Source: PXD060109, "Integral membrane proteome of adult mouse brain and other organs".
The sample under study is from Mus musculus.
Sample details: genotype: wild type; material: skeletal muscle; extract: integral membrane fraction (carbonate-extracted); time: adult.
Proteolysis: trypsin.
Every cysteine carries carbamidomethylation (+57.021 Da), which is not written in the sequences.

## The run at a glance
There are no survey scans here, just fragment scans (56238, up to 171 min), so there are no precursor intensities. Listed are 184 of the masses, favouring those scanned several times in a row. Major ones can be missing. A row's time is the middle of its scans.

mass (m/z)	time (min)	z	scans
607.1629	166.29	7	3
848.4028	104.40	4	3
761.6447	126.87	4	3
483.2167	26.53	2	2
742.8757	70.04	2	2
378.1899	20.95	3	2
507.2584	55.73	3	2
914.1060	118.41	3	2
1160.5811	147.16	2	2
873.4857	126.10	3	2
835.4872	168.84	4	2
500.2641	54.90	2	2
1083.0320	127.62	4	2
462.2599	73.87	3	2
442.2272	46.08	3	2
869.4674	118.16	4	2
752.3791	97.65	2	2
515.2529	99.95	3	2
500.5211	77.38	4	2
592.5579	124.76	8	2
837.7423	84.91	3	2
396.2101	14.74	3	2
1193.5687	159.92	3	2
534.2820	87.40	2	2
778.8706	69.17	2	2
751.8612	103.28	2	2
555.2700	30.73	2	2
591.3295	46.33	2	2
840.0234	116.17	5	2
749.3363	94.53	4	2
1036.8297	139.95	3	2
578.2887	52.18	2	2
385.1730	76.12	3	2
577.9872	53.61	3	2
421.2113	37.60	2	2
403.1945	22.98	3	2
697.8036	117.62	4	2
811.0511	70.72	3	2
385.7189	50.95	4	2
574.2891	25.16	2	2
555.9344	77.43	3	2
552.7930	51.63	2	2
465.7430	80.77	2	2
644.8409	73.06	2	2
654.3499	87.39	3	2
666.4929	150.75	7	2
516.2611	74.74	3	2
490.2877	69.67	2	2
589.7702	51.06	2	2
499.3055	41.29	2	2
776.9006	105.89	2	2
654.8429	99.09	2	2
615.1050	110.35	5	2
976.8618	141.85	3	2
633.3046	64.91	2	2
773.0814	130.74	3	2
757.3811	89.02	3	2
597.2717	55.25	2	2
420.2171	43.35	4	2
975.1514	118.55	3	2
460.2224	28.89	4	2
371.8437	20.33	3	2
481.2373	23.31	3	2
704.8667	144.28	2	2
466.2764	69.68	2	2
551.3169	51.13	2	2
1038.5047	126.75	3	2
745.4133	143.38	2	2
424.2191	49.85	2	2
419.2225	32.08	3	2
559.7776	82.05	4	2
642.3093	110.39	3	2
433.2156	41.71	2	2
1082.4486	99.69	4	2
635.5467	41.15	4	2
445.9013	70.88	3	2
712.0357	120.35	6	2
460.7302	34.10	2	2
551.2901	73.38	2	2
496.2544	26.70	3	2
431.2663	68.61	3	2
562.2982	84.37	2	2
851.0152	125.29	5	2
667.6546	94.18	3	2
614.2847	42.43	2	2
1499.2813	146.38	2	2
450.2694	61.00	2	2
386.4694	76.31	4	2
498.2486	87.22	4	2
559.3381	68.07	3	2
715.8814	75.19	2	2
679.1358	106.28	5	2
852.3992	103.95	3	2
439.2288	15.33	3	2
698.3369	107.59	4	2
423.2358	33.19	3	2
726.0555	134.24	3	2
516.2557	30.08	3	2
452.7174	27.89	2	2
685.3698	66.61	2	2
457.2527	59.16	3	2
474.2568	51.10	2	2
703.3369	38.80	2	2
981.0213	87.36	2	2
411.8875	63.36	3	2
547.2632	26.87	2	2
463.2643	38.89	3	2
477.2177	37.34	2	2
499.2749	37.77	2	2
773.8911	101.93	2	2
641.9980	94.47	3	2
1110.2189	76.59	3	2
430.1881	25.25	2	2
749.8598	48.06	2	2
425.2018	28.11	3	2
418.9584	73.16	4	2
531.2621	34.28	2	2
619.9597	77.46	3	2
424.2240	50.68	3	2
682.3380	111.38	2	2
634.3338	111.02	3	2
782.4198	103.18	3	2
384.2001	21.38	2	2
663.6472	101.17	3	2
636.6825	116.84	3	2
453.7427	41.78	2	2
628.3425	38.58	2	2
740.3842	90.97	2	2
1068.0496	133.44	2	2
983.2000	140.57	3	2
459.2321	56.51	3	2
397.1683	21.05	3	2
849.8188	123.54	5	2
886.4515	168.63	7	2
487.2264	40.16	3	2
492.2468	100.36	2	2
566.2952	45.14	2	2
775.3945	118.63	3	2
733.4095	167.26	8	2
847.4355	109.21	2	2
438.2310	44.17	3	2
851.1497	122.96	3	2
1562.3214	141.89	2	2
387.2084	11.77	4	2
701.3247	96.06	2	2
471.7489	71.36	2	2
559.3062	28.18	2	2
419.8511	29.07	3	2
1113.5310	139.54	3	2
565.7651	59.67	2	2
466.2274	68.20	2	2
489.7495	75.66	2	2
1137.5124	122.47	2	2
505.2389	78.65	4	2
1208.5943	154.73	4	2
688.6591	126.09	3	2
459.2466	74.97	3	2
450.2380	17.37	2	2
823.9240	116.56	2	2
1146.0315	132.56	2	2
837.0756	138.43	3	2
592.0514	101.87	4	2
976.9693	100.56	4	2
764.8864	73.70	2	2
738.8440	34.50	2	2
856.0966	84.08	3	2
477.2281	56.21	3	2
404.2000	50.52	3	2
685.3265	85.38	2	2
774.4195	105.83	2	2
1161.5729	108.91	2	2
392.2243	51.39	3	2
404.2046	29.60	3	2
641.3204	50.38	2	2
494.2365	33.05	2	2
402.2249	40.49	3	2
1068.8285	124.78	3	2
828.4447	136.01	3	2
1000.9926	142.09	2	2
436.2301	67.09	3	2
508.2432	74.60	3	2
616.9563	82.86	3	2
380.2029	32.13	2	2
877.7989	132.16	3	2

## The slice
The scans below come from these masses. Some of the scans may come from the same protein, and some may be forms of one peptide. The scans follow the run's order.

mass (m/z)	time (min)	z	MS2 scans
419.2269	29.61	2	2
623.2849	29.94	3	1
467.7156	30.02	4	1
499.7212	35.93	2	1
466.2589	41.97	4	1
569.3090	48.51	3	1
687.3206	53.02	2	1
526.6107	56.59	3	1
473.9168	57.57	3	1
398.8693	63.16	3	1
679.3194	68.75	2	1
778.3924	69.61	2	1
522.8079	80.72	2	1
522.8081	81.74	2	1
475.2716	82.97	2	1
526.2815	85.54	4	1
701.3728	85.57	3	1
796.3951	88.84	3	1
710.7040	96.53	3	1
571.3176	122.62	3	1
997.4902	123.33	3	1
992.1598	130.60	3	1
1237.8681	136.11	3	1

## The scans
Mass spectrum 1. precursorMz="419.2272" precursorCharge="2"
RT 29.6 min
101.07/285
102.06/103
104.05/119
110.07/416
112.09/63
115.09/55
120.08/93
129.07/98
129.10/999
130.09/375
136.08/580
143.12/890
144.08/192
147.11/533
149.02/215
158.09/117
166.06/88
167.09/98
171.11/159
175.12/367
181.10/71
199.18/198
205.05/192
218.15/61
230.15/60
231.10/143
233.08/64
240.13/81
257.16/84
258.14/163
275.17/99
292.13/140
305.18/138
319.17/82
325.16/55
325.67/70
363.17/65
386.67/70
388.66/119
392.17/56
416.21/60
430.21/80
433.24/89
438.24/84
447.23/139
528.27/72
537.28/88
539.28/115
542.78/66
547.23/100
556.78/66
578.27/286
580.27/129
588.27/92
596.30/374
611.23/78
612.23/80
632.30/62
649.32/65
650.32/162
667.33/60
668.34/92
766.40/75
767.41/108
Marked peaks:
m/z 147.11: y1+
m/z 275.17: y2+
m/z 438.24: y3+
m/z 539.28: y4+
m/z 171.11: b2+
m/z 129.10: y1-H2O+
m/z 130.09: y1-NH3+
m/z 257.16: y2-H2O+
m/z 258.14: y2-NH3+
m/z 650.32: y5-NH3+
m/z 143.12: a2+
m/z 101.07: imm Q
m/z 136.08: imm Y
First choice: GLQTYQK
Probability correct: 85%
Alternatives: nothing close
Protein: Immunity-related GTPase family M protein 3 (Igtp, Q9DCE9)

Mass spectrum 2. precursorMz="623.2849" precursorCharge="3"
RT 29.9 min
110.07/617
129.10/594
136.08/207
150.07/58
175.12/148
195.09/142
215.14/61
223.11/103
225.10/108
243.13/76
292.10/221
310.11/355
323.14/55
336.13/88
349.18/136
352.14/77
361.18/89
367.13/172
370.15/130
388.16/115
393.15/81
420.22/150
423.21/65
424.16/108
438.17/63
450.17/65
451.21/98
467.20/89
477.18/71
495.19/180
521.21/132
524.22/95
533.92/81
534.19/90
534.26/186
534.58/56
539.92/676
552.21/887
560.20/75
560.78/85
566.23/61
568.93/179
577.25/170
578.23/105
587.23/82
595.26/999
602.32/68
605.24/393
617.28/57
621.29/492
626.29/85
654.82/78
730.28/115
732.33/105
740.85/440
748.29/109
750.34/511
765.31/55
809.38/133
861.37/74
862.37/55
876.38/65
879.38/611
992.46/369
Marked peaks:
m/z 175.12: y1+
m/z 349.18: y3+
m/z 420.22: y4+
m/z 534.26: y5+
m/z 621.29: y6+
m/z 750.34: y7+
m/z 879.38: y8+
m/z 992.46: y9+
m/z 560.78: y10++
m/z 654.82: y12++
m/z 740.85: y14++
m/z 809.38: y15++
m/z 539.92: y15+++
m/z 568.93: y16+++
m/z 388.16: b3+
m/z 748.29: b7+
m/z 876.38: b8+
m/z 861.37: y8-H2O+
m/z 370.15: b3-H2O+
m/z 730.28: b7-H2O+
m/z 223.11: a2+
m/z 617.28: p-H2O+++
m/z 195.09: internal-HG
m/z 215.14: internal-LE-CO
m/z 225.10: internal-SH
m/z 243.13: internal-LE
m/z 310.11: internal-HGD
m/z 110.07: imm H
m/z 136.08: imm Y
First choice: YSHGDSTKLEESNASSR
Probability correct: 99%
Alternatives: nothing close
Protein: Protein phosphatase 1 regulatory subunit 3A (Ppp1r3a, Q99MR9)

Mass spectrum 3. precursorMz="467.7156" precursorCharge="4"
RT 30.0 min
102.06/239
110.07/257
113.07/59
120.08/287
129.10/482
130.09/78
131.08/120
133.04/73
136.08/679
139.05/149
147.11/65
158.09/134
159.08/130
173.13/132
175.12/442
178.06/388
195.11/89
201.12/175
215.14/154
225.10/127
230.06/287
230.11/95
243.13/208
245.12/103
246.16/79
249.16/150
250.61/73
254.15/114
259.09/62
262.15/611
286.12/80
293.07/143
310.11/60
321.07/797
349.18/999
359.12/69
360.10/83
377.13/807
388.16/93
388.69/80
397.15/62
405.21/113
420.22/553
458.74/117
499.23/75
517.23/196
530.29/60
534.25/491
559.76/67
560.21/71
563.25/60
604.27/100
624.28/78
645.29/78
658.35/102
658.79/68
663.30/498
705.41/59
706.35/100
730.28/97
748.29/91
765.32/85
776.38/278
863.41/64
The same neutral mass as scan 2, at another charge and at about the same time. Shared peaks include that scan's b3+, b7+, y1+, y3+ and y4+.
Marked peaks:
m/z 175.12: y1+
m/z 262.15: y2+
m/z 349.18: y3+
m/z 420.22: y4+
m/z 388.16: b3+
m/z 560.21: b5+
m/z 748.29: b7+
m/z 559.76: b10++
m/z 624.28: b11++
m/z 158.09: y1-NH3+
m/z 245.12: y2-NH3+
m/z 517.23: y5-NH3+
m/z 604.27: y6-NH3+
m/z 730.28: b7-H2O+
m/z 658.79: b12-H2O++
m/z 131.08: internal-AS-CO
m/z 159.08: internal-AS
m/z 215.14: internal-LE-CO
m/z 225.10: internal-SH
m/z 243.13: internal-LE
m/z 259.09: internal-EE
m/z 310.11: internal-HGD
m/z 102.06: imm E
m/z 110.07: imm H
m/z 136.08: imm Y
First choice: YSHGDSTKLEESNASSR
Probability correct: 99%
Alternatives: nothing close
Protein: Protein phosphatase 1 regulatory subunit 3A (Ppp1r3a, Q99MR9)

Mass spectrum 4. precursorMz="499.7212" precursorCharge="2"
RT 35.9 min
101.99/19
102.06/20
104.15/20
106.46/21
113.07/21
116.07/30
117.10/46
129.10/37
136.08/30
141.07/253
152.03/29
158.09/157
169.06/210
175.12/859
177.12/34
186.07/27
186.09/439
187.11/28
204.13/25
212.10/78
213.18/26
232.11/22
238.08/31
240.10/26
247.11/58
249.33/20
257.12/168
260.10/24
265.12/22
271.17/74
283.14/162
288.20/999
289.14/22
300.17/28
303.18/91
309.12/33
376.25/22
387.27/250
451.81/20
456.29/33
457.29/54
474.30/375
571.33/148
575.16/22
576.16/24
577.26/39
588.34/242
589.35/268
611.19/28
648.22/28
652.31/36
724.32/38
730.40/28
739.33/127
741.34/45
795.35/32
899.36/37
Marked peaks:
m/z 175.12: y1+
m/z 303.18: y2+
m/z 283.14: y4++
m/z 652.31: y5+
m/z 739.33: y6+
m/z 899.36: y7+
m/z 260.10: b2+
m/z 158.09: y1-NH3+
m/z 232.11: a2+
First choice: VCSSFDQR
Probability correct: 70%
Alternatives: nothing close
Protein: Protein phosphatase 1 regulatory subunit 3A (Ppp1r3a, Q99MR9), if the peptide is right

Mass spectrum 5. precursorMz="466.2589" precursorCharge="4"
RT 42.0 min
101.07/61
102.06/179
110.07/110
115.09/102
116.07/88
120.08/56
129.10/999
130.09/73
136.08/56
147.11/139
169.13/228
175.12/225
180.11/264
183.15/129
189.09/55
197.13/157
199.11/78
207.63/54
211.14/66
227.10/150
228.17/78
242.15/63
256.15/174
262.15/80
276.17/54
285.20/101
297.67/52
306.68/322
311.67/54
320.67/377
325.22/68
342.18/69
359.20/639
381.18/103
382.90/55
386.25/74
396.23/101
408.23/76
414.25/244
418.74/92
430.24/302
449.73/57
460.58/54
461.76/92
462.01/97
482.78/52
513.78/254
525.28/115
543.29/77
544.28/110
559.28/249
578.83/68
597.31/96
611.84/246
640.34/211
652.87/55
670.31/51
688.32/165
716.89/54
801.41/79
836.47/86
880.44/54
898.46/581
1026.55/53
Marked peaks:
m/z 175.12: y1+
m/z 262.15: y2+
m/z 359.20: y3+
m/z 180.11: y3++
m/z 430.24: y4+
m/z 559.28: y5+
m/z 688.32: y6+
m/z 801.41: y7+
m/z 898.46: y8+
m/z 449.73: y8++
m/z 1026.55: y9+
m/z 513.78: y9++
m/z 611.84: y11++
m/z 408.23: y11+++
m/z 285.20: b2+
m/z 414.25: b3+
m/z 207.63: b3++
m/z 256.15: b4++
m/z 640.34: b5+
m/z 320.67: b5++
m/z 836.47: b7+
m/z 418.74: b7++
m/z 482.78: b8++
m/z 716.89: b12++
m/z 342.18: y3-NH3+
m/z 670.31: y6-H2O+
m/z 396.23: b3-H2O+
m/z 311.67: b5-H2O++
m/z 386.25: a3+
m/z 461.76: p-H2O++++
m/z 462.01: p-NH3++++
m/z 169.13: internal-PV-CO
m/z 183.15: internal-PL-CO
m/z 197.13: internal-PV
m/z 199.11: internal-EP-CO
m/z 211.14: internal-PL
m/z 227.10: internal-EP
m/z 228.17: internal-VK
m/z 325.22: internal-PVK
m/z 102.06: imm E
First choice: RKEPEPVKPLEEAPSR
Probability correct: 99%
Alternatives: nothing close
Protein: Protein phosphatase 1 regulatory subunit 3A (Ppp1r3a, Q99MR9)

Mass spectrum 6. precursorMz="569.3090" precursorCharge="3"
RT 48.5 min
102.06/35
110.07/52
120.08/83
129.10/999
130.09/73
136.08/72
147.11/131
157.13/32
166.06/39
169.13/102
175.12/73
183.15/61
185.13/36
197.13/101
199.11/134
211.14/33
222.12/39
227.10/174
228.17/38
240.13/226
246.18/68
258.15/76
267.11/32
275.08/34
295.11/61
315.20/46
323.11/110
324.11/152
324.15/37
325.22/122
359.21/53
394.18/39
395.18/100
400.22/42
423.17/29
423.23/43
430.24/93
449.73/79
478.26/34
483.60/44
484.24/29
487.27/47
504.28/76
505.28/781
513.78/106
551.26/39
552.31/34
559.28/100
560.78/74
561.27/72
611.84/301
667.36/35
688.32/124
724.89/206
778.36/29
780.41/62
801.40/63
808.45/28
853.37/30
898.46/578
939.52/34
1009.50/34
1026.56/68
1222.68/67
Against scan 5, this peptide measures about 156.10 Da lighter. Recurring here: that scan's y5+, y6+, y7+, y8+, y8++, y9+, y9++ and y11++. Shifted by that mass: that scan's b3+ to 258.15 (b2+ here), b5+ to 484.24 (b4+ here).
Marked peaks:
m/z 175.12: y1+
m/z 359.21: y3+
m/z 430.24: y4+
m/z 559.28: y5+
m/z 688.32: y6+
m/z 801.40: y7+
m/z 898.46: y8+
m/z 449.73: y8++
m/z 1026.56: y9+
m/z 513.78: y9++
m/z 1222.68: y11+
m/z 611.84: y11++
m/z 724.89: y13++
m/z 483.60: y13+++
m/z 258.15: b2+
m/z 484.24: b4+
m/z 808.45: b7+
m/z 667.36: y12-H2O++
m/z 780.41: y14-H2O++
m/z 240.13: b2-H2O+
m/z 324.15: internal-PEP
m/z 325.22: internal-PVK
m/z 102.06: imm E
First choice: KEPEPVKPLEEAPSR
Probability correct: 99%
Alternatives: nothing close
Protein: Protein phosphatase 1 regulatory subunit 3A (Ppp1r3a, Q99MR9)

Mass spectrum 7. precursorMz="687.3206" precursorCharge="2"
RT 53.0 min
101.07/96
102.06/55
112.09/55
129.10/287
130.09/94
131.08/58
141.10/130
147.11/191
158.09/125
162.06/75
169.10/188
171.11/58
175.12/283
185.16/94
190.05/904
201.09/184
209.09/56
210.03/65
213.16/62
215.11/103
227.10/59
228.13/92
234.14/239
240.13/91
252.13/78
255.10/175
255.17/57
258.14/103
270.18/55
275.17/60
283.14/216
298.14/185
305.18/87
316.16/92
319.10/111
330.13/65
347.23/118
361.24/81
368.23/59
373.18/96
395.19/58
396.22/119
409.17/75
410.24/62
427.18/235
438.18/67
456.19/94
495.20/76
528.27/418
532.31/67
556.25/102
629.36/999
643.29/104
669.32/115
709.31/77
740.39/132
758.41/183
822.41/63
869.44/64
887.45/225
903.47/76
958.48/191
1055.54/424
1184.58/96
Marked peaks:
m/z 147.11: y1+
m/z 234.14: y2+
m/z 347.23: y3+
m/z 532.31: y5+
m/z 629.36: y6+
m/z 758.41: y7+
m/z 887.45: y8+
m/z 958.48: y9+
m/z 1055.54: y10+
m/z 528.27: y10++
m/z 1184.58: y11+
m/z 190.05: b1+
m/z 319.10: b2+
m/z 129.10: y1-H2O+
m/z 130.09: y1-NH3+
m/z 740.39: y7-H2O+
m/z 869.44: y8-H2O+
m/z 255.10: b2-CH4SO+
m/z 162.06: a1+
m/z 141.10: internal-PA-CO
m/z 169.10: internal-PA
m/z 201.09: internal-AE
m/z 209.09: internal-EP-H2O
m/z 227.10: internal-EP
m/z 283.14: internal-PGQ
m/z 298.14: internal-EPA
m/z 330.13: internal-AEE
m/z 396.22: internal-PGQI
m/z 427.18: internal-EPAE
m/z 101.07: imm Q
m/z 102.06: imm E
First choice: [+42.0106]-M[+15.9949]EPAEEPGQISK
Probability correct: 90%
Alternatives: nothing close
Protein: Protein phosphatase 1 regulatory subunit 3A (Ppp1r3a, Q99MR9)

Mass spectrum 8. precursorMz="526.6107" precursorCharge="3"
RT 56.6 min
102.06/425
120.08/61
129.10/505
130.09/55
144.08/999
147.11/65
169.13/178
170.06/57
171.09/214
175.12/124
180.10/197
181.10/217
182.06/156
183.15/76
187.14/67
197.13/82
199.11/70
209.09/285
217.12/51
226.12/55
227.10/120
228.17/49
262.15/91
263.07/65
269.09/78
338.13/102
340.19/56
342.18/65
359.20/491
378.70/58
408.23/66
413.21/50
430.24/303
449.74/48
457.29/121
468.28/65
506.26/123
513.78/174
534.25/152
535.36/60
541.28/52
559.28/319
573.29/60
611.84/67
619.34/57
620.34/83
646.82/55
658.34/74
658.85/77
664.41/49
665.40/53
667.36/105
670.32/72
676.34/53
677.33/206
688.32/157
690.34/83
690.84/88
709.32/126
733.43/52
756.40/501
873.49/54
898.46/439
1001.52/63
Relative to scan 6, the neutral mass is about 128.09 Da lighter. Shared peaks include scan 6's y3+, y4+, y5+, y6+, y8+, y8++, y9++ and y11++.
Marked peaks:
m/z 175.12: y1+
m/z 262.15: y2+
m/z 359.20: y3+
m/z 180.10: y3++
m/z 430.24: y4+
m/z 559.28: y5+
m/z 688.32: y6+
m/z 898.46: y8+
m/z 449.74: y8++
m/z 513.78: y9++
m/z 611.84: y11++
m/z 408.23: y11+++
m/z 227.10: b2+
m/z 658.85: b12++
m/z 342.18: y3-NH3+
m/z 413.21: y4-NH3+
m/z 541.28: y5-H2O+
m/z 670.32: y6-H2O+
m/z 667.36: y12-H2O++
m/z 209.09: b2-H2O+
m/z 338.13: b3-H2O+
m/z 534.25: b5-H2O+
m/z 1001.52: b9-H2O+
m/z 102.06: a1+
m/z 199.11: a2+
m/z 169.13: internal-PV-CO
m/z 197.13: internal-PV
m/z 228.17: internal-VK
m/z 340.19: internal-PLE
m/z 468.28: internal-KPLE
m/z 535.36: internal-PVKPL
m/z 664.41: internal-PVKPLE
First choice: EPEPVKPLEEAPSR
Probability correct: 99%
Alternatives: nothing close
Protein: Protein phosphatase 1 regulatory subunit 3A (Ppp1r3a, Q99MR9)

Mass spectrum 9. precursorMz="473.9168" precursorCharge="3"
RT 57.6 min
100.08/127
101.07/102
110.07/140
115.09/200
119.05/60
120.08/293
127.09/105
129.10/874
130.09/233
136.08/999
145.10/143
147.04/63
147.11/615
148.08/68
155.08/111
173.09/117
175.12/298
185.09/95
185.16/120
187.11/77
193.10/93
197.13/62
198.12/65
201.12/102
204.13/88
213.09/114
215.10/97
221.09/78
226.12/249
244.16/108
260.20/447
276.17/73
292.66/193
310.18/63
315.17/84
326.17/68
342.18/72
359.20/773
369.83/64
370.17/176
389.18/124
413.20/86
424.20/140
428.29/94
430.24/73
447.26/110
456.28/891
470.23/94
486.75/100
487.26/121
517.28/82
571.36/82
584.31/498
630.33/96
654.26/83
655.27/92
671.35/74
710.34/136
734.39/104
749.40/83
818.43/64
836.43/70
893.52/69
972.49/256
Marked peaks:
m/z 175.12: y1+
m/z 359.20: y3+
m/z 487.26: y4+
m/z 584.31: y5+
m/z 292.66: y5++
m/z 671.35: y6+
m/z 972.49: y9+
m/z 486.75: y9++
m/z 173.09: b2+
m/z 749.40: b7+
m/z 836.43: b8+
m/z 342.18: y3-NH3+
m/z 470.23: y4-NH3+
m/z 155.08: b2-H2O+
m/z 430.24: b4-H2O+
m/z 145.10: a2+
m/z 389.18: internal-PGFS
m/z 101.07: imm Q
m/z 120.08: imm F
First choice: ATFKPGFSPQPSR
Probability correct: 99%
Alternatives: nothing close
Protein: Protein phosphatase 1 regulatory subunit 3A (Ppp1r3a, Q99MR9)

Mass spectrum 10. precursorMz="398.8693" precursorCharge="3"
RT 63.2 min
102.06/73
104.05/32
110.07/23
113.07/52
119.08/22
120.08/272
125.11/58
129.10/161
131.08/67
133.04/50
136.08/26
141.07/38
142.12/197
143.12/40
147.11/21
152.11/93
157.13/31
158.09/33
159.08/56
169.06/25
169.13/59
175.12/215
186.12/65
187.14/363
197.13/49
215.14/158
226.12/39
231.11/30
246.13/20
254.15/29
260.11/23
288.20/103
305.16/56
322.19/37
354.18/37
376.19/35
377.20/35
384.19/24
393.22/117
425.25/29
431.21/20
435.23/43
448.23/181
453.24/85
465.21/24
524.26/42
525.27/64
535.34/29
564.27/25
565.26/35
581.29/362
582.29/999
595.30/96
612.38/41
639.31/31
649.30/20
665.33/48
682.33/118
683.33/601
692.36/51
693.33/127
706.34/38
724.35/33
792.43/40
Marked peaks:
m/z 175.12: y1+
m/z 288.20: y2+
m/z 448.23: y3+
m/z 595.30: y4+
m/z 724.35: y5+
m/z 158.09: y1-NH3+
m/z 431.21: y3-NH3+
m/z 169.06: b2-H2O+
m/z 354.18: b4-H2O+
m/z 453.24: b5-H2O+
m/z 582.29: b6-H2O+
m/z 102.06: a1+
m/z 159.08: a2+
m/z 120.08: imm F
m/z 133.04: imm C(cam)
First choice: EGGKVEFCIR
Probability correct: 99%
Alternatives: nothing close
Protein: Protein phosphatase 1 regulatory subunit 3A (Ppp1r3a, Q99MR9)

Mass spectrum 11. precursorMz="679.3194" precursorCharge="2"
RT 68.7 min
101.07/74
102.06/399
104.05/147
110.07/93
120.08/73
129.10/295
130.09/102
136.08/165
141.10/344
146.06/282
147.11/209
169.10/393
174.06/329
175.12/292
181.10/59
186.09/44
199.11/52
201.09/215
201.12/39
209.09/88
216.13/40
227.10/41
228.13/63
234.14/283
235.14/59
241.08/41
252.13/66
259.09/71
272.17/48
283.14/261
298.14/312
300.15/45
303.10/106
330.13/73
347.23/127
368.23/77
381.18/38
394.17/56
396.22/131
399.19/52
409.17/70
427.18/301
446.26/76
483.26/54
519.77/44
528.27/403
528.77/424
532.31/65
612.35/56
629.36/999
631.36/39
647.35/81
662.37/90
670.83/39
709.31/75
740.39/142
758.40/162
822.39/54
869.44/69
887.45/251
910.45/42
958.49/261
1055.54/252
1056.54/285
Against scan 7, this peptide measures about 16.00 Da lighter. Recurring here: that scan's y3+, y5+, y6+, y7+, y8+, y9+, y10+ and y10++. Moved by the same mass: that scan's b2+ to 303.10.
Marked peaks:
m/z 147.11: y1+
m/z 234.14: y2+
m/z 347.23: y3+
m/z 532.31: y5+
m/z 629.36: y6+
m/z 758.40: y7+
m/z 887.45: y8+
m/z 958.49: y9+
m/z 1055.54: y10+
m/z 528.27: y10++
m/z 174.06: b1+
m/z 303.10: b2+
m/z 129.10: y1-H2O+
m/z 130.09: y1-NH3+
m/z 216.13: y2-H2O+
m/z 740.39: y7-H2O+
m/z 869.44: y8-H2O+
m/z 146.06: a1+
m/z 141.10: internal-PA-CO
m/z 169.10: internal-PA
m/z 186.09: internal-GQ
m/z 199.11: internal-EP-CO
m/z 201.09: internal-AE
m/z 201.12: internal-IS
m/z 209.09: internal-EP-H2O
m/z 227.10: internal-EP
m/z 241.08: internal-EE-H2O
m/z 259.09: internal-EE
m/z 283.14: internal-PGQ
m/z 298.14: internal-EPA
m/z 330.13: internal-AEE
m/z 396.22: internal-PGQI
m/z 427.18: internal-EPAE
m/z 483.26: internal-PGQIS
m/z 101.07: imm Q
m/z 102.06: imm E
m/z 104.05: imm M
m/z 528.77: y10++ M+1
m/z 1056.54: y10+ M+1
First choice: [+42.0106]-MEPAEEPGQISK
Probability correct: 99%
Alternatives: nothing close
Protein: Protein phosphatase 1 regulatory subunit 3A (Ppp1r3a, Q99MR9)

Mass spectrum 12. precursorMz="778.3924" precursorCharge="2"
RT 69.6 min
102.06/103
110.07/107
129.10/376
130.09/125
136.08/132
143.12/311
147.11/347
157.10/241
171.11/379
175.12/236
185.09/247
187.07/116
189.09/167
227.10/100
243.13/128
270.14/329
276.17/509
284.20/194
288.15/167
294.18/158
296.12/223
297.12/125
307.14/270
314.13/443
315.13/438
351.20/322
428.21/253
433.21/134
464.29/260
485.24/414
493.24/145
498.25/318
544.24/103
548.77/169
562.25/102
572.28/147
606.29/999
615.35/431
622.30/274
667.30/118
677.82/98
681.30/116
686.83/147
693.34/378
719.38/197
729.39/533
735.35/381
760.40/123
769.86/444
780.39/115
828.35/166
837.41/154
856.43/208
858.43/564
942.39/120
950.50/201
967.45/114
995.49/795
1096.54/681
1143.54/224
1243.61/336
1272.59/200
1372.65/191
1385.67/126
Marked peaks:
m/z 147.11: y1+
m/z 606.29: y6+
m/z 719.38: y7+
m/z 856.43: y8+
m/z 493.24: y9++
m/z 1143.54: y11+
m/z 572.28: y11++
m/z 1272.59: y12+
m/z 1385.67: y13+
m/z 693.34: y13++
m/z 171.11: b2+
m/z 284.20: b3+
m/z 837.41: b8+
m/z 950.50: b9+
m/z 129.10: y1-H2O+
m/z 130.09: y1-NH3+
m/z 143.12: a2+
m/z 102.06: imm E
m/z 110.07: imm H
First choice: AVLESAEHLPGSSMK
Probability correct: 99%
Alternatives: nothing close
Protein: Protein phosphatase 1 regulatory subunit 3A (Ppp1r3a, Q99MR9)
Looks chimeric with: SPEFTHENPLETR, 2+, precursor 778.87. Ions: y1+ 175.12, b2+ 185.09, y2+ 276.17, b3+ 314.13, b5+ 562.25, y5+ 615.35, y6+ 729.39, b7+ 828.35, y7+ 858.43, y8+ 995.49, y9+ 1096.54, y10+ 1243.61, y11+ 1372.65

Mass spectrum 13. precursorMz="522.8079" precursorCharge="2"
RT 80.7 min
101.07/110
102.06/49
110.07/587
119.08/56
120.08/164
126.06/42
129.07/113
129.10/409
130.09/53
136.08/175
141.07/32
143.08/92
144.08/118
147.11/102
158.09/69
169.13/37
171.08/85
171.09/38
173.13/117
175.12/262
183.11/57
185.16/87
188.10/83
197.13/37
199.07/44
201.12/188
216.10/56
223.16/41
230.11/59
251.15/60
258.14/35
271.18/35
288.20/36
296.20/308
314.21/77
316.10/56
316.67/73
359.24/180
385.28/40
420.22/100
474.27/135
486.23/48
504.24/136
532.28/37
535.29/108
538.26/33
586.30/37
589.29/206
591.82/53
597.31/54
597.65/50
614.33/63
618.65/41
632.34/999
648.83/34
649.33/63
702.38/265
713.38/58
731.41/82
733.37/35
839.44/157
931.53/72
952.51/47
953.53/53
Marked peaks:
m/z 147.11: y1+
m/z 535.29: y4+
m/z 632.34: y5+
m/z 316.67: y5++
m/z 731.41: y6+
m/z 931.53: y8+
m/z 201.12: b2+
m/z 314.21: b3+
m/z 129.10: y1-H2O+
m/z 130.09: y1-NH3+
m/z 258.14: y2-NH3+
m/z 420.22: y3-H2O+
m/z 183.11: b2-H2O+
m/z 296.20: b3-H2O+
m/z 173.13: a2+
m/z 486.23: internal-PPYQ
m/z 101.07: imm Q
m/z 136.08: imm Y
First choice: ISLVPPYQK
Probability correct: 99%
Alternatives: nothing close
Protein: Protein phosphatase 1 regulatory subunit 3A (Ppp1r3a, Q99MR9)

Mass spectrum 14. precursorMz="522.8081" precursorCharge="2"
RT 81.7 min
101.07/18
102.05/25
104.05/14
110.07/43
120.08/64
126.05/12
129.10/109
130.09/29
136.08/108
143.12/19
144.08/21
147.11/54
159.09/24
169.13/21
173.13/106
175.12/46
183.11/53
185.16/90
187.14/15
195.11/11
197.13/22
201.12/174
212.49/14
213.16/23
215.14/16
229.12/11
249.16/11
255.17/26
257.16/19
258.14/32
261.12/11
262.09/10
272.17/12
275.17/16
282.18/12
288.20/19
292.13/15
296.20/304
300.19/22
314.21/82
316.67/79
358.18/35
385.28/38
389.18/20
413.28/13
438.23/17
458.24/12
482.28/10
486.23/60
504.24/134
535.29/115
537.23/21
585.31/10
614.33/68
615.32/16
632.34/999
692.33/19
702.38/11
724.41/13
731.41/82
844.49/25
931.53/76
The same precursor as scan 13. Recurring here: scan 13's b2+, b3+, y1+, y4+, y5+, y5++, y6+ and y8+.
Marked peaks:
m/z 147.11: y1+
m/z 275.17: y2+
m/z 438.23: y3+
m/z 535.29: y4+
m/z 632.34: y5+
m/z 316.67: y5++
m/z 731.41: y6+
m/z 844.49: y7+
m/z 931.53: y8+
m/z 201.12: b2+
m/z 314.21: b3+
m/z 413.28: b4+
m/z 129.10: y1-H2O+
m/z 130.09: y1-NH3+
m/z 257.16: y2-H2O+
m/z 258.14: y2-NH3+
m/z 615.32: y5-NH3+
m/z 183.11: b2-H2O+
m/z 296.20: b3-H2O+
m/z 173.13: a2+
m/z 385.28: a4+
m/z 169.13: internal-VP-CO
m/z 185.16: internal-LV-CO
m/z 195.11: internal-PP
m/z 197.13: internal-VP
m/z 213.16: internal-LV
m/z 261.12: internal-PY
m/z 282.18: internal-SLV-H2O
m/z 292.13: internal-YQ
m/z 300.19: internal-SLV
m/z 358.18: internal-PPY
m/z 389.18: internal-PYQ
m/z 486.23: internal-PPYQ
m/z 101.07: imm Q
m/z 136.08: imm Y
First choice: ISLVPPYQK
Probability correct: 99%
Alternatives: nothing close
Protein: Protein phosphatase 1 regulatory subunit 3A (Ppp1r3a, Q99MR9)

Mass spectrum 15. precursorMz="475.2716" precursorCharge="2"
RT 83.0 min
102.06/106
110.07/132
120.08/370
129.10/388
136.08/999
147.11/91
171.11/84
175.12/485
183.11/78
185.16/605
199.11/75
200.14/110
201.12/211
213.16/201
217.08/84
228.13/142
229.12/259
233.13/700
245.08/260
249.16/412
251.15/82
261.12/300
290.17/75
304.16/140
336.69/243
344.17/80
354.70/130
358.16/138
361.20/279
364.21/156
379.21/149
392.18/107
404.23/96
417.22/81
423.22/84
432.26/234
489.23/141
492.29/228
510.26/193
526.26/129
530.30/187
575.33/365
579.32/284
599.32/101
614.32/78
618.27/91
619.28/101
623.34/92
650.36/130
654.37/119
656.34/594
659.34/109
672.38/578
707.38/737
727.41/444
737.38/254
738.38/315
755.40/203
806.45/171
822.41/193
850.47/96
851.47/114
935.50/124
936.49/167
Marked peaks:
m/z 147.11: y1+
m/z 423.22: y3+
m/z 510.26: y4+
m/z 623.34: y5+
m/z 737.38: y6+
m/z 850.47: y7+
m/z 213.16: b2+
m/z 129.10: y1-H2O+
m/z 417.22: y7-NH3++
m/z 185.16: a2+
m/z 102.06: imm E
m/z 120.08: imm F
First choice: VLNISFEK
Probability correct: 90%
Alternatives: nothing close
Protein: Protein phosphatase 1 regulatory subunit 3A (Ppp1r3a, Q99MR9)

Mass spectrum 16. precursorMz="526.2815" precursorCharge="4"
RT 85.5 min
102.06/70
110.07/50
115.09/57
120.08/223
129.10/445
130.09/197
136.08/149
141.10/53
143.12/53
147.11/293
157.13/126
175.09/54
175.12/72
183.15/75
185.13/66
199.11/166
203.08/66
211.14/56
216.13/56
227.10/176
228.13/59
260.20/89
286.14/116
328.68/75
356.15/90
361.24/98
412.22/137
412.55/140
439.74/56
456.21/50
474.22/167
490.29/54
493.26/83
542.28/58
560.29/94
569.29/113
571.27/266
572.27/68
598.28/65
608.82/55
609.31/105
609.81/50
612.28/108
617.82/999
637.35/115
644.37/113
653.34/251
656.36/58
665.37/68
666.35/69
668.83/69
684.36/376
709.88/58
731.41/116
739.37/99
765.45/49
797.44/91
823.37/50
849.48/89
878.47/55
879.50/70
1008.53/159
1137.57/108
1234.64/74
Marked peaks:
m/z 147.11: y1+
m/z 260.20: y2+
m/z 361.24: y3+
m/z 490.29: y4+
m/z 637.35: y5+
m/z 765.45: y6+
m/z 879.50: y7+
m/z 1008.53: y8+
m/z 1137.57: y9+
m/z 569.29: y9++
m/z 617.82: y10++
m/z 412.22: y10+++
m/z 653.34: y11++
m/z 709.88: y12++
m/z 216.13: b2+
m/z 474.22: b4+
m/z 571.27: b5+
m/z 286.14: b5++
m/z 684.36: b6+
m/z 797.44: b7+
m/z 129.10: y1-H2O+
m/z 130.09: y1-NH3+
m/z 560.29: y9-H2O++
m/z 608.82: y10-H2O++
m/z 199.11: b2-NH3+
m/z 456.21: b4-H2O+
m/z 666.35: b6-H2O+
m/z 656.36: a6+
m/z 157.13: internal-LA-CO
m/z 183.15: internal-PL-CO
m/z 185.13: internal-LA
m/z 211.14: internal-PL
m/z 227.10: internal-EP
m/z 356.15: internal-EEP
m/z 598.28: internal-PEENK
m/z 102.06: imm E
m/z 120.08: imm F
m/z 412.55: y10+++ M+1
First choice: SKEEPLLAPEENKFETLK
Probability correct: 99%
Alternatives: nothing close
Protein: Protein phosphatase 1 regulatory subunit 3A (Ppp1r3a, Q99MR9)

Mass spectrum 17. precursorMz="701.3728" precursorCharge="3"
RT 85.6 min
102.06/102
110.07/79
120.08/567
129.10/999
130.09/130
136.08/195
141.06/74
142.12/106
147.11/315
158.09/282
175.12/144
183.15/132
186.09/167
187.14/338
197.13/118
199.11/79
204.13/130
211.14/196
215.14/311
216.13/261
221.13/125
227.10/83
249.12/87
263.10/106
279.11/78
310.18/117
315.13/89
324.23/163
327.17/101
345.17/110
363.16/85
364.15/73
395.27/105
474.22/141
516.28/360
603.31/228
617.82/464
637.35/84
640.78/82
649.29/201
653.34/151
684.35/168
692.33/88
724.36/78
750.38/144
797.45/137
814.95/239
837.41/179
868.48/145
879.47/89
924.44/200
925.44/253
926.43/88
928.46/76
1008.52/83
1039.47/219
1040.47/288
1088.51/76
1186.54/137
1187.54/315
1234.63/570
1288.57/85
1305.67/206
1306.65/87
The same neutral mass as scan 16, at another charge and at about the same time. Shared peaks include scan 16's b4+, b6+, b7+, y1+, y5+, y8+, y10++ and y11++.
Marked peaks:
m/z 147.11: y1+
m/z 637.35: y5+
m/z 1008.52: y8+
m/z 1234.63: y10+
m/z 617.82: y10++
m/z 1305.67: y11+
m/z 653.34: y11++
m/z 814.95: y14++
m/z 879.47: y15++
m/z 216.13: b2+
m/z 345.17: b3+
m/z 474.22: b4+
m/z 684.35: b6+
m/z 797.45: b7+
m/z 868.48: b8+
m/z 129.10: y1-H2O+
m/z 130.09: y1-NH3+
m/z 310.18: y5-H2O++
m/z 199.11: b2-NH3+
m/z 327.17: b3-H2O+
m/z 603.31: b11-H2O++
m/z 724.36: b13-H2O++
m/z 324.23: internal-PLL
m/z 395.27: internal-PLLA
m/z 102.06: imm E
m/z 120.08: imm F
First choice: SKEEPLLAPEENKFETLK
Probability correct: 99%
Alternatives: nothing close
Protein: Protein phosphatase 1 regulatory subunit 3A (Ppp1r3a, Q99MR9)
Looks chimeric with: LTFDSSFSPNTGK, 2+, precursor 700.84. Ions: y2+ 204.13, b2+ 215.14, y5+ 516.28, y7+ 750.38, y8+ 837.41, y9+ 924.44, y10+ 1039.47, y11+ 1186.54

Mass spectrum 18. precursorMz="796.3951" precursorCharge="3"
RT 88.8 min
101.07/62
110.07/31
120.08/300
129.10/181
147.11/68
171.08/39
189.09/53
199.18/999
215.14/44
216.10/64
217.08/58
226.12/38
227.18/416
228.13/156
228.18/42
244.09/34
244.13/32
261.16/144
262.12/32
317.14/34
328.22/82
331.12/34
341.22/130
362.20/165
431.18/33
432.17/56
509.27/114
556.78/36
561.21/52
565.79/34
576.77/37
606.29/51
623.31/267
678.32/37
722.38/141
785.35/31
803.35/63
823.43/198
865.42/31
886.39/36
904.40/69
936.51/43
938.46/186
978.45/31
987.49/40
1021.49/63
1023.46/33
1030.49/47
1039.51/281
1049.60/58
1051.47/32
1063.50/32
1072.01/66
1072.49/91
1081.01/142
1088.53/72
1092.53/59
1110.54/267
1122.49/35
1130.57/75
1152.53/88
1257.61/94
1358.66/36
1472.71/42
Marked peaks:
m/z 147.11: y1+
m/z 261.16: y2+
m/z 362.20: y3+
m/z 509.27: y4+
m/z 623.31: y5+
m/z 722.38: y6+
m/z 823.43: y7+
m/z 938.46: y8+
m/z 1039.51: y9+
m/z 1110.54: y10+
m/z 1257.61: y11+
m/z 1358.66: y12+
m/z 1472.71: y13+
m/z 865.42: y15++
m/z 1081.01: y19++
m/z 227.18: b2+
m/z 328.22: b3+
m/z 1130.57: b10+
m/z 565.79: b10++
m/z 129.10: y1-H2O+
m/z 244.13: y2-NH3+
m/z 606.29: y5-NH3+
m/z 1021.49: y9-H2O+
m/z 1092.53: y10-H2O+
m/z 978.45: y17-NH3++
m/z 1072.01: y19-H2O++
m/z 1072.49: y19-NH3++
m/z 556.78: b10-H2O++
m/z 199.18: a2+
m/z 171.08: internal-TS-H2O
m/z 189.09: internal-TS
m/z 215.14: internal-IT
m/z 216.10: internal-SQ
m/z 217.08: internal-TD
m/z 244.09: internal-QD
m/z 262.12: internal-NF
m/z 317.14: internal-TSQ
m/z 331.12: internal-SQD
m/z 432.17: internal-TSQD
m/z 101.07: imm Q
m/z 120.08: imm F
First choice: LITSQDEKNTFATDTVNFTNK
Probability correct: 99%
Alternatives: nothing close
Protein: Protein phosphatase 1 regulatory subunit 3A (Ppp1r3a, Q99MR9)

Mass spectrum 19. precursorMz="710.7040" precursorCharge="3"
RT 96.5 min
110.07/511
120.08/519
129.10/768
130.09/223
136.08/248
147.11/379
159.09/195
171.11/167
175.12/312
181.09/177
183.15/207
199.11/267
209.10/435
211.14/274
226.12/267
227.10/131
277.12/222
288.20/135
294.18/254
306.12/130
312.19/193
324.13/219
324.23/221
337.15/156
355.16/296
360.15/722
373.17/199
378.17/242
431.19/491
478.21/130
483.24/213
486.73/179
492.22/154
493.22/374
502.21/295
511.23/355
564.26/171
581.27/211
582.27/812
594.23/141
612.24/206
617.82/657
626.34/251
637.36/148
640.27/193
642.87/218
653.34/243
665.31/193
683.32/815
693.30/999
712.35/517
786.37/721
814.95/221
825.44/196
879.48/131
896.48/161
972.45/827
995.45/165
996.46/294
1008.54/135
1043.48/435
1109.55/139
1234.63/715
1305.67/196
Relative to scan 16, the neutral mass is about 27.99 Da heavier. The peaks in common include that scan's y1+, y5+, y8+, y10++ and y11++. Moved by the same mass: that scan's b4+ to 502.21, b6+ to 712.35, b7+ to 825.44.
Marked peaks:
m/z 147.11: y1+
m/z 637.36: y5+
m/z 1008.54: y8+
m/z 1234.63: y10+
m/z 617.82: y10++
m/z 1305.67: y11+
m/z 653.34: y11++
m/z 814.95: y14++
m/z 373.17: b3+
m/z 502.21: b4+
m/z 712.35: b6+
m/z 825.44: b7+
m/z 896.48: b8+
m/z 129.10: y1-H2O+
m/z 130.09: y1-NH3+
m/z 226.12: b2-H2O+
m/z 227.10: b2-NH3+
m/z 355.16: b3-H2O+
m/z 324.23: internal-PLL
m/z 360.15: internal-FET-H2O
m/z 378.17: internal-FET
m/z 120.08: imm F
First choice: [+27.9949]-SKEEPLLAPEENKFETLK
Probability correct: 80%
Alternatives: S[+27.9949]KEEPLLAPEENKFETLK, probability 10%
The peaks do not settle the modification site.
Protein: Protein phosphatase 1 regulatory subunit 3A (Ppp1r3a, Q99MR9)

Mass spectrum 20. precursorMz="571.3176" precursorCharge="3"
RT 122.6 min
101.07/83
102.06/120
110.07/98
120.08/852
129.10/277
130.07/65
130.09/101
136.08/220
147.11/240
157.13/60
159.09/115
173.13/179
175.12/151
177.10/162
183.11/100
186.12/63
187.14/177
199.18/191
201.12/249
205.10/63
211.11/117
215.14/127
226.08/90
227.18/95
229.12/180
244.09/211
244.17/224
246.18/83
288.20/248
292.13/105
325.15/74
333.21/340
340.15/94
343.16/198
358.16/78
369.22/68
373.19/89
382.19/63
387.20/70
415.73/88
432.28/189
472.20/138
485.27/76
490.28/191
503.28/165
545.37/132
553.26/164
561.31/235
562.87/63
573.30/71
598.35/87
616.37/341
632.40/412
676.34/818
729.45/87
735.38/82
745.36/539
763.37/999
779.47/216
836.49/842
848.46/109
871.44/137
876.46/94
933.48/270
Marked peaks:
m/z 147.11: y1+
m/z 246.18: y2+
m/z 333.21: y3+
m/z 432.28: y4+
m/z 545.37: y5+
m/z 632.40: y6+
m/z 779.47: y7+
m/z 836.49: y8+
m/z 490.28: b4+
m/z 561.31: b5+
m/z 676.34: b6+
m/z 763.37: b7+
m/z 382.19: b7++
m/z 876.46: b8+
m/z 933.48: b9+
m/z 129.10: y1-H2O+
m/z 130.09: y1-NH3+
m/z 120.08: b2-NH3++
m/z 745.36: b7-H2O+
m/z 373.19: b7-H2O++
m/z 735.38: a7+
m/z 848.46: a8+
m/z 173.13: internal-SL-CO
m/z 177.10: internal-GF-CO
m/z 183.11: internal-SL-H2O
m/z 201.12: internal-SL
m/z 205.10: internal-GF
m/z 292.13: internal-GFS
First choice: RVSFADSLGFSLVSVK
Probability correct: 99%
Alternatives: nothing close
Protein: Protein phosphatase 1 regulatory subunit 3A (Ppp1r3a, Q99MR9)

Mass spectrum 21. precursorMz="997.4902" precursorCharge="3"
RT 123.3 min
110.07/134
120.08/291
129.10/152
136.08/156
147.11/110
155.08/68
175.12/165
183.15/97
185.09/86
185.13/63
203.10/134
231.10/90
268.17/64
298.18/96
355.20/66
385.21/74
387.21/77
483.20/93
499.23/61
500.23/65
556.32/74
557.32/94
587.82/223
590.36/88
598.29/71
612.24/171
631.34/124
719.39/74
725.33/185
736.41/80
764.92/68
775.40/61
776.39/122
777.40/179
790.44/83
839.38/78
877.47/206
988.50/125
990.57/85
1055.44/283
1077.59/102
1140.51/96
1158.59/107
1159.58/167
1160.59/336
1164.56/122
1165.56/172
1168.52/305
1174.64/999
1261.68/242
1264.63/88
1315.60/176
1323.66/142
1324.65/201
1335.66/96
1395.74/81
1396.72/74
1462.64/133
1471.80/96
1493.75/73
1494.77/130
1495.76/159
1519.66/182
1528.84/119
Marked peaks:
m/z 175.12: y1+
m/z 590.36: y5+
m/z 790.44: y7+
m/z 877.47: y8+
m/z 990.57: y9+
m/z 1077.59: y10+
m/z 1174.64: y11+
m/z 587.82: y11++
m/z 1261.68: y12+
m/z 631.34: y12++
m/z 1471.80: y14+
m/z 736.41: y14++
m/z 1528.84: y15+
m/z 764.92: y15++
m/z 483.20: b4+
m/z 612.24: b5+
m/z 725.33: b6+
m/z 839.38: b7+
m/z 1055.44: b9+
m/z 1168.52: b10+
m/z 1315.60: b11+
m/z 1462.64: b12+
m/z 1519.66: b13+
m/z 387.21: y7-NH3++
m/z 155.08: a2+
m/z 185.09: internal-SP
m/z 268.17: internal-GPL
m/z 298.18: internal-PLS
m/z 355.20: internal-GPLS
m/z 385.21: internal-LSPS
m/z 110.07: imm H
m/z 120.08: imm F
m/z 136.08: imm Y
First choice: [-17.0265]-QAYHEINTDLFM[+15.9949]GPLSPSLSAESSLKR
Probability correct: 99%
Alternatives: nothing close
Protein: Protein phosphatase 1 regulatory subunit 3A (Ppp1r3a, Q99MR9)

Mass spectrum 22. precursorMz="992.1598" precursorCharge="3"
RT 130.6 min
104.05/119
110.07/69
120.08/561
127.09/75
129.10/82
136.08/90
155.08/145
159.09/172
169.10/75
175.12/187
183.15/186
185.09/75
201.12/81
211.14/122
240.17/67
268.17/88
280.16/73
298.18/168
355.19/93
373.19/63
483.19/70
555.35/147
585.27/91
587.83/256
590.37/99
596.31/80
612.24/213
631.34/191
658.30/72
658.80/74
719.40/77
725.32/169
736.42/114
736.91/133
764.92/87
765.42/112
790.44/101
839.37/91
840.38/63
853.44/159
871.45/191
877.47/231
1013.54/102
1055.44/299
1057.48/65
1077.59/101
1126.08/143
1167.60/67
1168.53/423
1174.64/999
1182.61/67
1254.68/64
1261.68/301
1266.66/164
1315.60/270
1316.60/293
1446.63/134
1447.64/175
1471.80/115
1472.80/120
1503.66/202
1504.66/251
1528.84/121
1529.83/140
Relative to scan 21, the neutral mass is about 15.99 Da lighter. Shared peaks include that scan's y11+, y11++, y12+, y12++, y14+, y14++, y15+ and y15++. Moved by the same mass: scan 21's b12+ to 1446.63, b13+ to 1503.66.
Marked peaks:
m/z 175.12: y1+
m/z 590.37: y5+
m/z 719.40: y6+
m/z 790.44: y7+
m/z 877.47: y8+
m/z 1077.59: y10+
m/z 1174.64: y11+
m/z 587.83: y11++
m/z 1261.68: y12+
m/z 631.34: y12++
m/z 1471.80: y14+
m/z 736.42: y14++
m/z 1528.84: y15+
m/z 764.92: y15++
m/z 483.19: b4+
m/z 612.24: b5+
m/z 725.32: b6+
m/z 839.37: b7+
m/z 1055.44: b9+
m/z 1168.53: b10+
m/z 1315.60: b11+
m/z 658.30: b11++
m/z 1446.63: b12+
m/z 1503.66: b13+
m/z 155.08: a2+
m/z 183.15: internal-PL-CO
m/z 185.09: internal-SP
m/z 201.12: internal-LS
m/z 211.14: internal-PL
m/z 268.17: internal-GPL
m/z 280.16: internal-PLS-H2O
m/z 298.18: internal-PLS
m/z 104.05: imm M
m/z 110.07: imm H
m/z 120.08: imm F
m/z 136.08: imm Y
m/z 658.80: b11++ M+1
m/z 765.42: y15++ M+1
m/z 1316.60: b11+ M+1
m/z 1447.64: b12+ M+1
m/z 1472.80: y14+ M+1
m/z 1504.66: b13+ M+1
m/z 1529.83: y15+ M+1
First choice: [-17.0265]-QAYHEINTDLFMGPLSPSLSAESSLKR
Probability correct: 99%
Alternatives: nothing close
Protein: Protein phosphatase 1 regulatory subunit 3A (Ppp1r3a, Q99MR9)

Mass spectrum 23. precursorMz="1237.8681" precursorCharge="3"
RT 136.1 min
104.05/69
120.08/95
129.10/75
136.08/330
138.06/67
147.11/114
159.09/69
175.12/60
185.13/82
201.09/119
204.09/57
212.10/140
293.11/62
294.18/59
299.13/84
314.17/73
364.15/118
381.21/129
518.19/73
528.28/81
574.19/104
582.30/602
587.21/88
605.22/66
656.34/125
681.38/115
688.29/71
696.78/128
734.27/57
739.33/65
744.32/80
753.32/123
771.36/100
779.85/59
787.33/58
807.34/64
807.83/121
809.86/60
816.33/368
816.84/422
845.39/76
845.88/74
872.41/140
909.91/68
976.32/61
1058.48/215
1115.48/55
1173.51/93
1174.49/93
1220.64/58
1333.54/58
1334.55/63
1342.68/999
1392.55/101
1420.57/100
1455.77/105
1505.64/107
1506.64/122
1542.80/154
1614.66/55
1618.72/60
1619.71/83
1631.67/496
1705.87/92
Marked peaks:
m/z 147.11: y1+
m/z 294.18: y2+
m/z 381.21: y3+
m/z 528.28: y4+
m/z 656.34: y5+
m/z 771.36: y6+
m/z 872.41: y7+
m/z 1058.48: y9+
m/z 1173.51: y10+
m/z 1333.54: y11+
m/z 1420.57: y12+
m/z 1631.67: y14+
m/z 816.33: y14++
m/z 1392.55: b11+
m/z 696.78: b11++
m/z 1505.64: b12+
m/z 753.32: b12++
m/z 1618.72: b13+
m/z 809.86: b13++
m/z 845.39: b14++
m/z 909.91: b15++
m/z 129.10: y1-H2O+
m/z 1614.66: y14-NH3+
m/z 807.34: y14-H2O++
m/z 807.83: y14-NH3++
m/z 744.32: b12-H2O++
m/z 185.13: internal-LA
m/z 201.09: internal-AE
m/z 212.10: internal-PN
m/z 293.11: internal-EY
m/z 299.13: internal-PNS
m/z 314.17: internal-LAE
m/z 364.15: internal-AEY
m/z 574.19: internal-PNSCD
m/z 104.05: imm M
m/z 120.08: imm F
m/z 136.08: imm Y
m/z 159.09: imm W
m/z 816.84: y14++ M+1
m/z 1334.55: y11+ M+1
m/z 1506.64: b12+ M+1
First choice: MSLDDWQTHYDILAEYVPNSCDGETDQFSFK
Probability correct: 99%
Alternatives: nothing close
Protein: Protein phosphatase 1 regulatory subunit 3A (Ppp1r3a, Q99MR9)

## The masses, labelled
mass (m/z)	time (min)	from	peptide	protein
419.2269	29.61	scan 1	GLQTYQK	Igtp
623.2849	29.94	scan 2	YSHGDSTKLEESNASSR	Ppp1r3a
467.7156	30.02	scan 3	YSHGDSTKLEESNASSR	Ppp1r3a
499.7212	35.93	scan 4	VCSSFDQR (uncertain)	Ppp1r3a, if the peptide is right
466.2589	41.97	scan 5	RKEPEPVKPLEEAPSR	Ppp1r3a
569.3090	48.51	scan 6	KEPEPVKPLEEAPSR	Ppp1r3a
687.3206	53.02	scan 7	[+42.0106]-M[+15.9949]EPAEEPGQISK	Ppp1r3a
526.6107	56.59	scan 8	EPEPVKPLEEAPSR	Ppp1r3a
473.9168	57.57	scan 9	ATFKPGFSPQPSR	Ppp1r3a
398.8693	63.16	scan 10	EGGKVEFCIR	Ppp1r3a
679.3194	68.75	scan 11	[+42.0106]-MEPAEEPGQISK	Ppp1r3a
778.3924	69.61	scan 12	AVLESAEHLPGSSMK	Ppp1r3a
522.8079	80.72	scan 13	ISLVPPYQK	Ppp1r3a
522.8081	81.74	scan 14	ISLVPPYQK	Ppp1r3a
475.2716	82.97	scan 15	VLNISFEK	Ppp1r3a
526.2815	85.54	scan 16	SKEEPLLAPEENKFETLK	Ppp1r3a
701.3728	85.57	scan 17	SKEEPLLAPEENKFETLK	Ppp1r3a
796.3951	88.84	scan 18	LITSQDEKNTFATDTVNFTNK	Ppp1r3a
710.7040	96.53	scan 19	[+27.9949]-SKEEPLLAPEENKFETLK (site uncertain)	Ppp1r3a
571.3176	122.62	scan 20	RVSFADSLGFSLVSVK	Ppp1r3a
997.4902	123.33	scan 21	[-17.0265]-QAYHEINTDLFM[+15.9949]GPLSPSLSAESSLKR	Ppp1r3a
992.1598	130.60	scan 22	[-17.0265]-QAYHEINTDLFMGPLSPSLSAESSLKR	Ppp1r3a
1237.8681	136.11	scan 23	MSLDDWQTHYDILAEYVPNSCDGETDQFSFK	Ppp1r3a

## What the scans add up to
- Scans 2, 3, 5, 6, 7, 8, 9, 10, 11, 12, 13, 14, 15, 16, 17, 18, 19, 20, 21, 22 and 23: 15 peptides of Protein phosphatase 1 regulatory subunit 3A (Ppp1r3a, Q99MR9). These scans cover residues 1-12, 33-45, 65-80, 130-144, 149-156, 162-211, 236-251, 263-280, 329-349, 357-383 and 477-493 of its 1089 residues. Scan 4 may belong here too.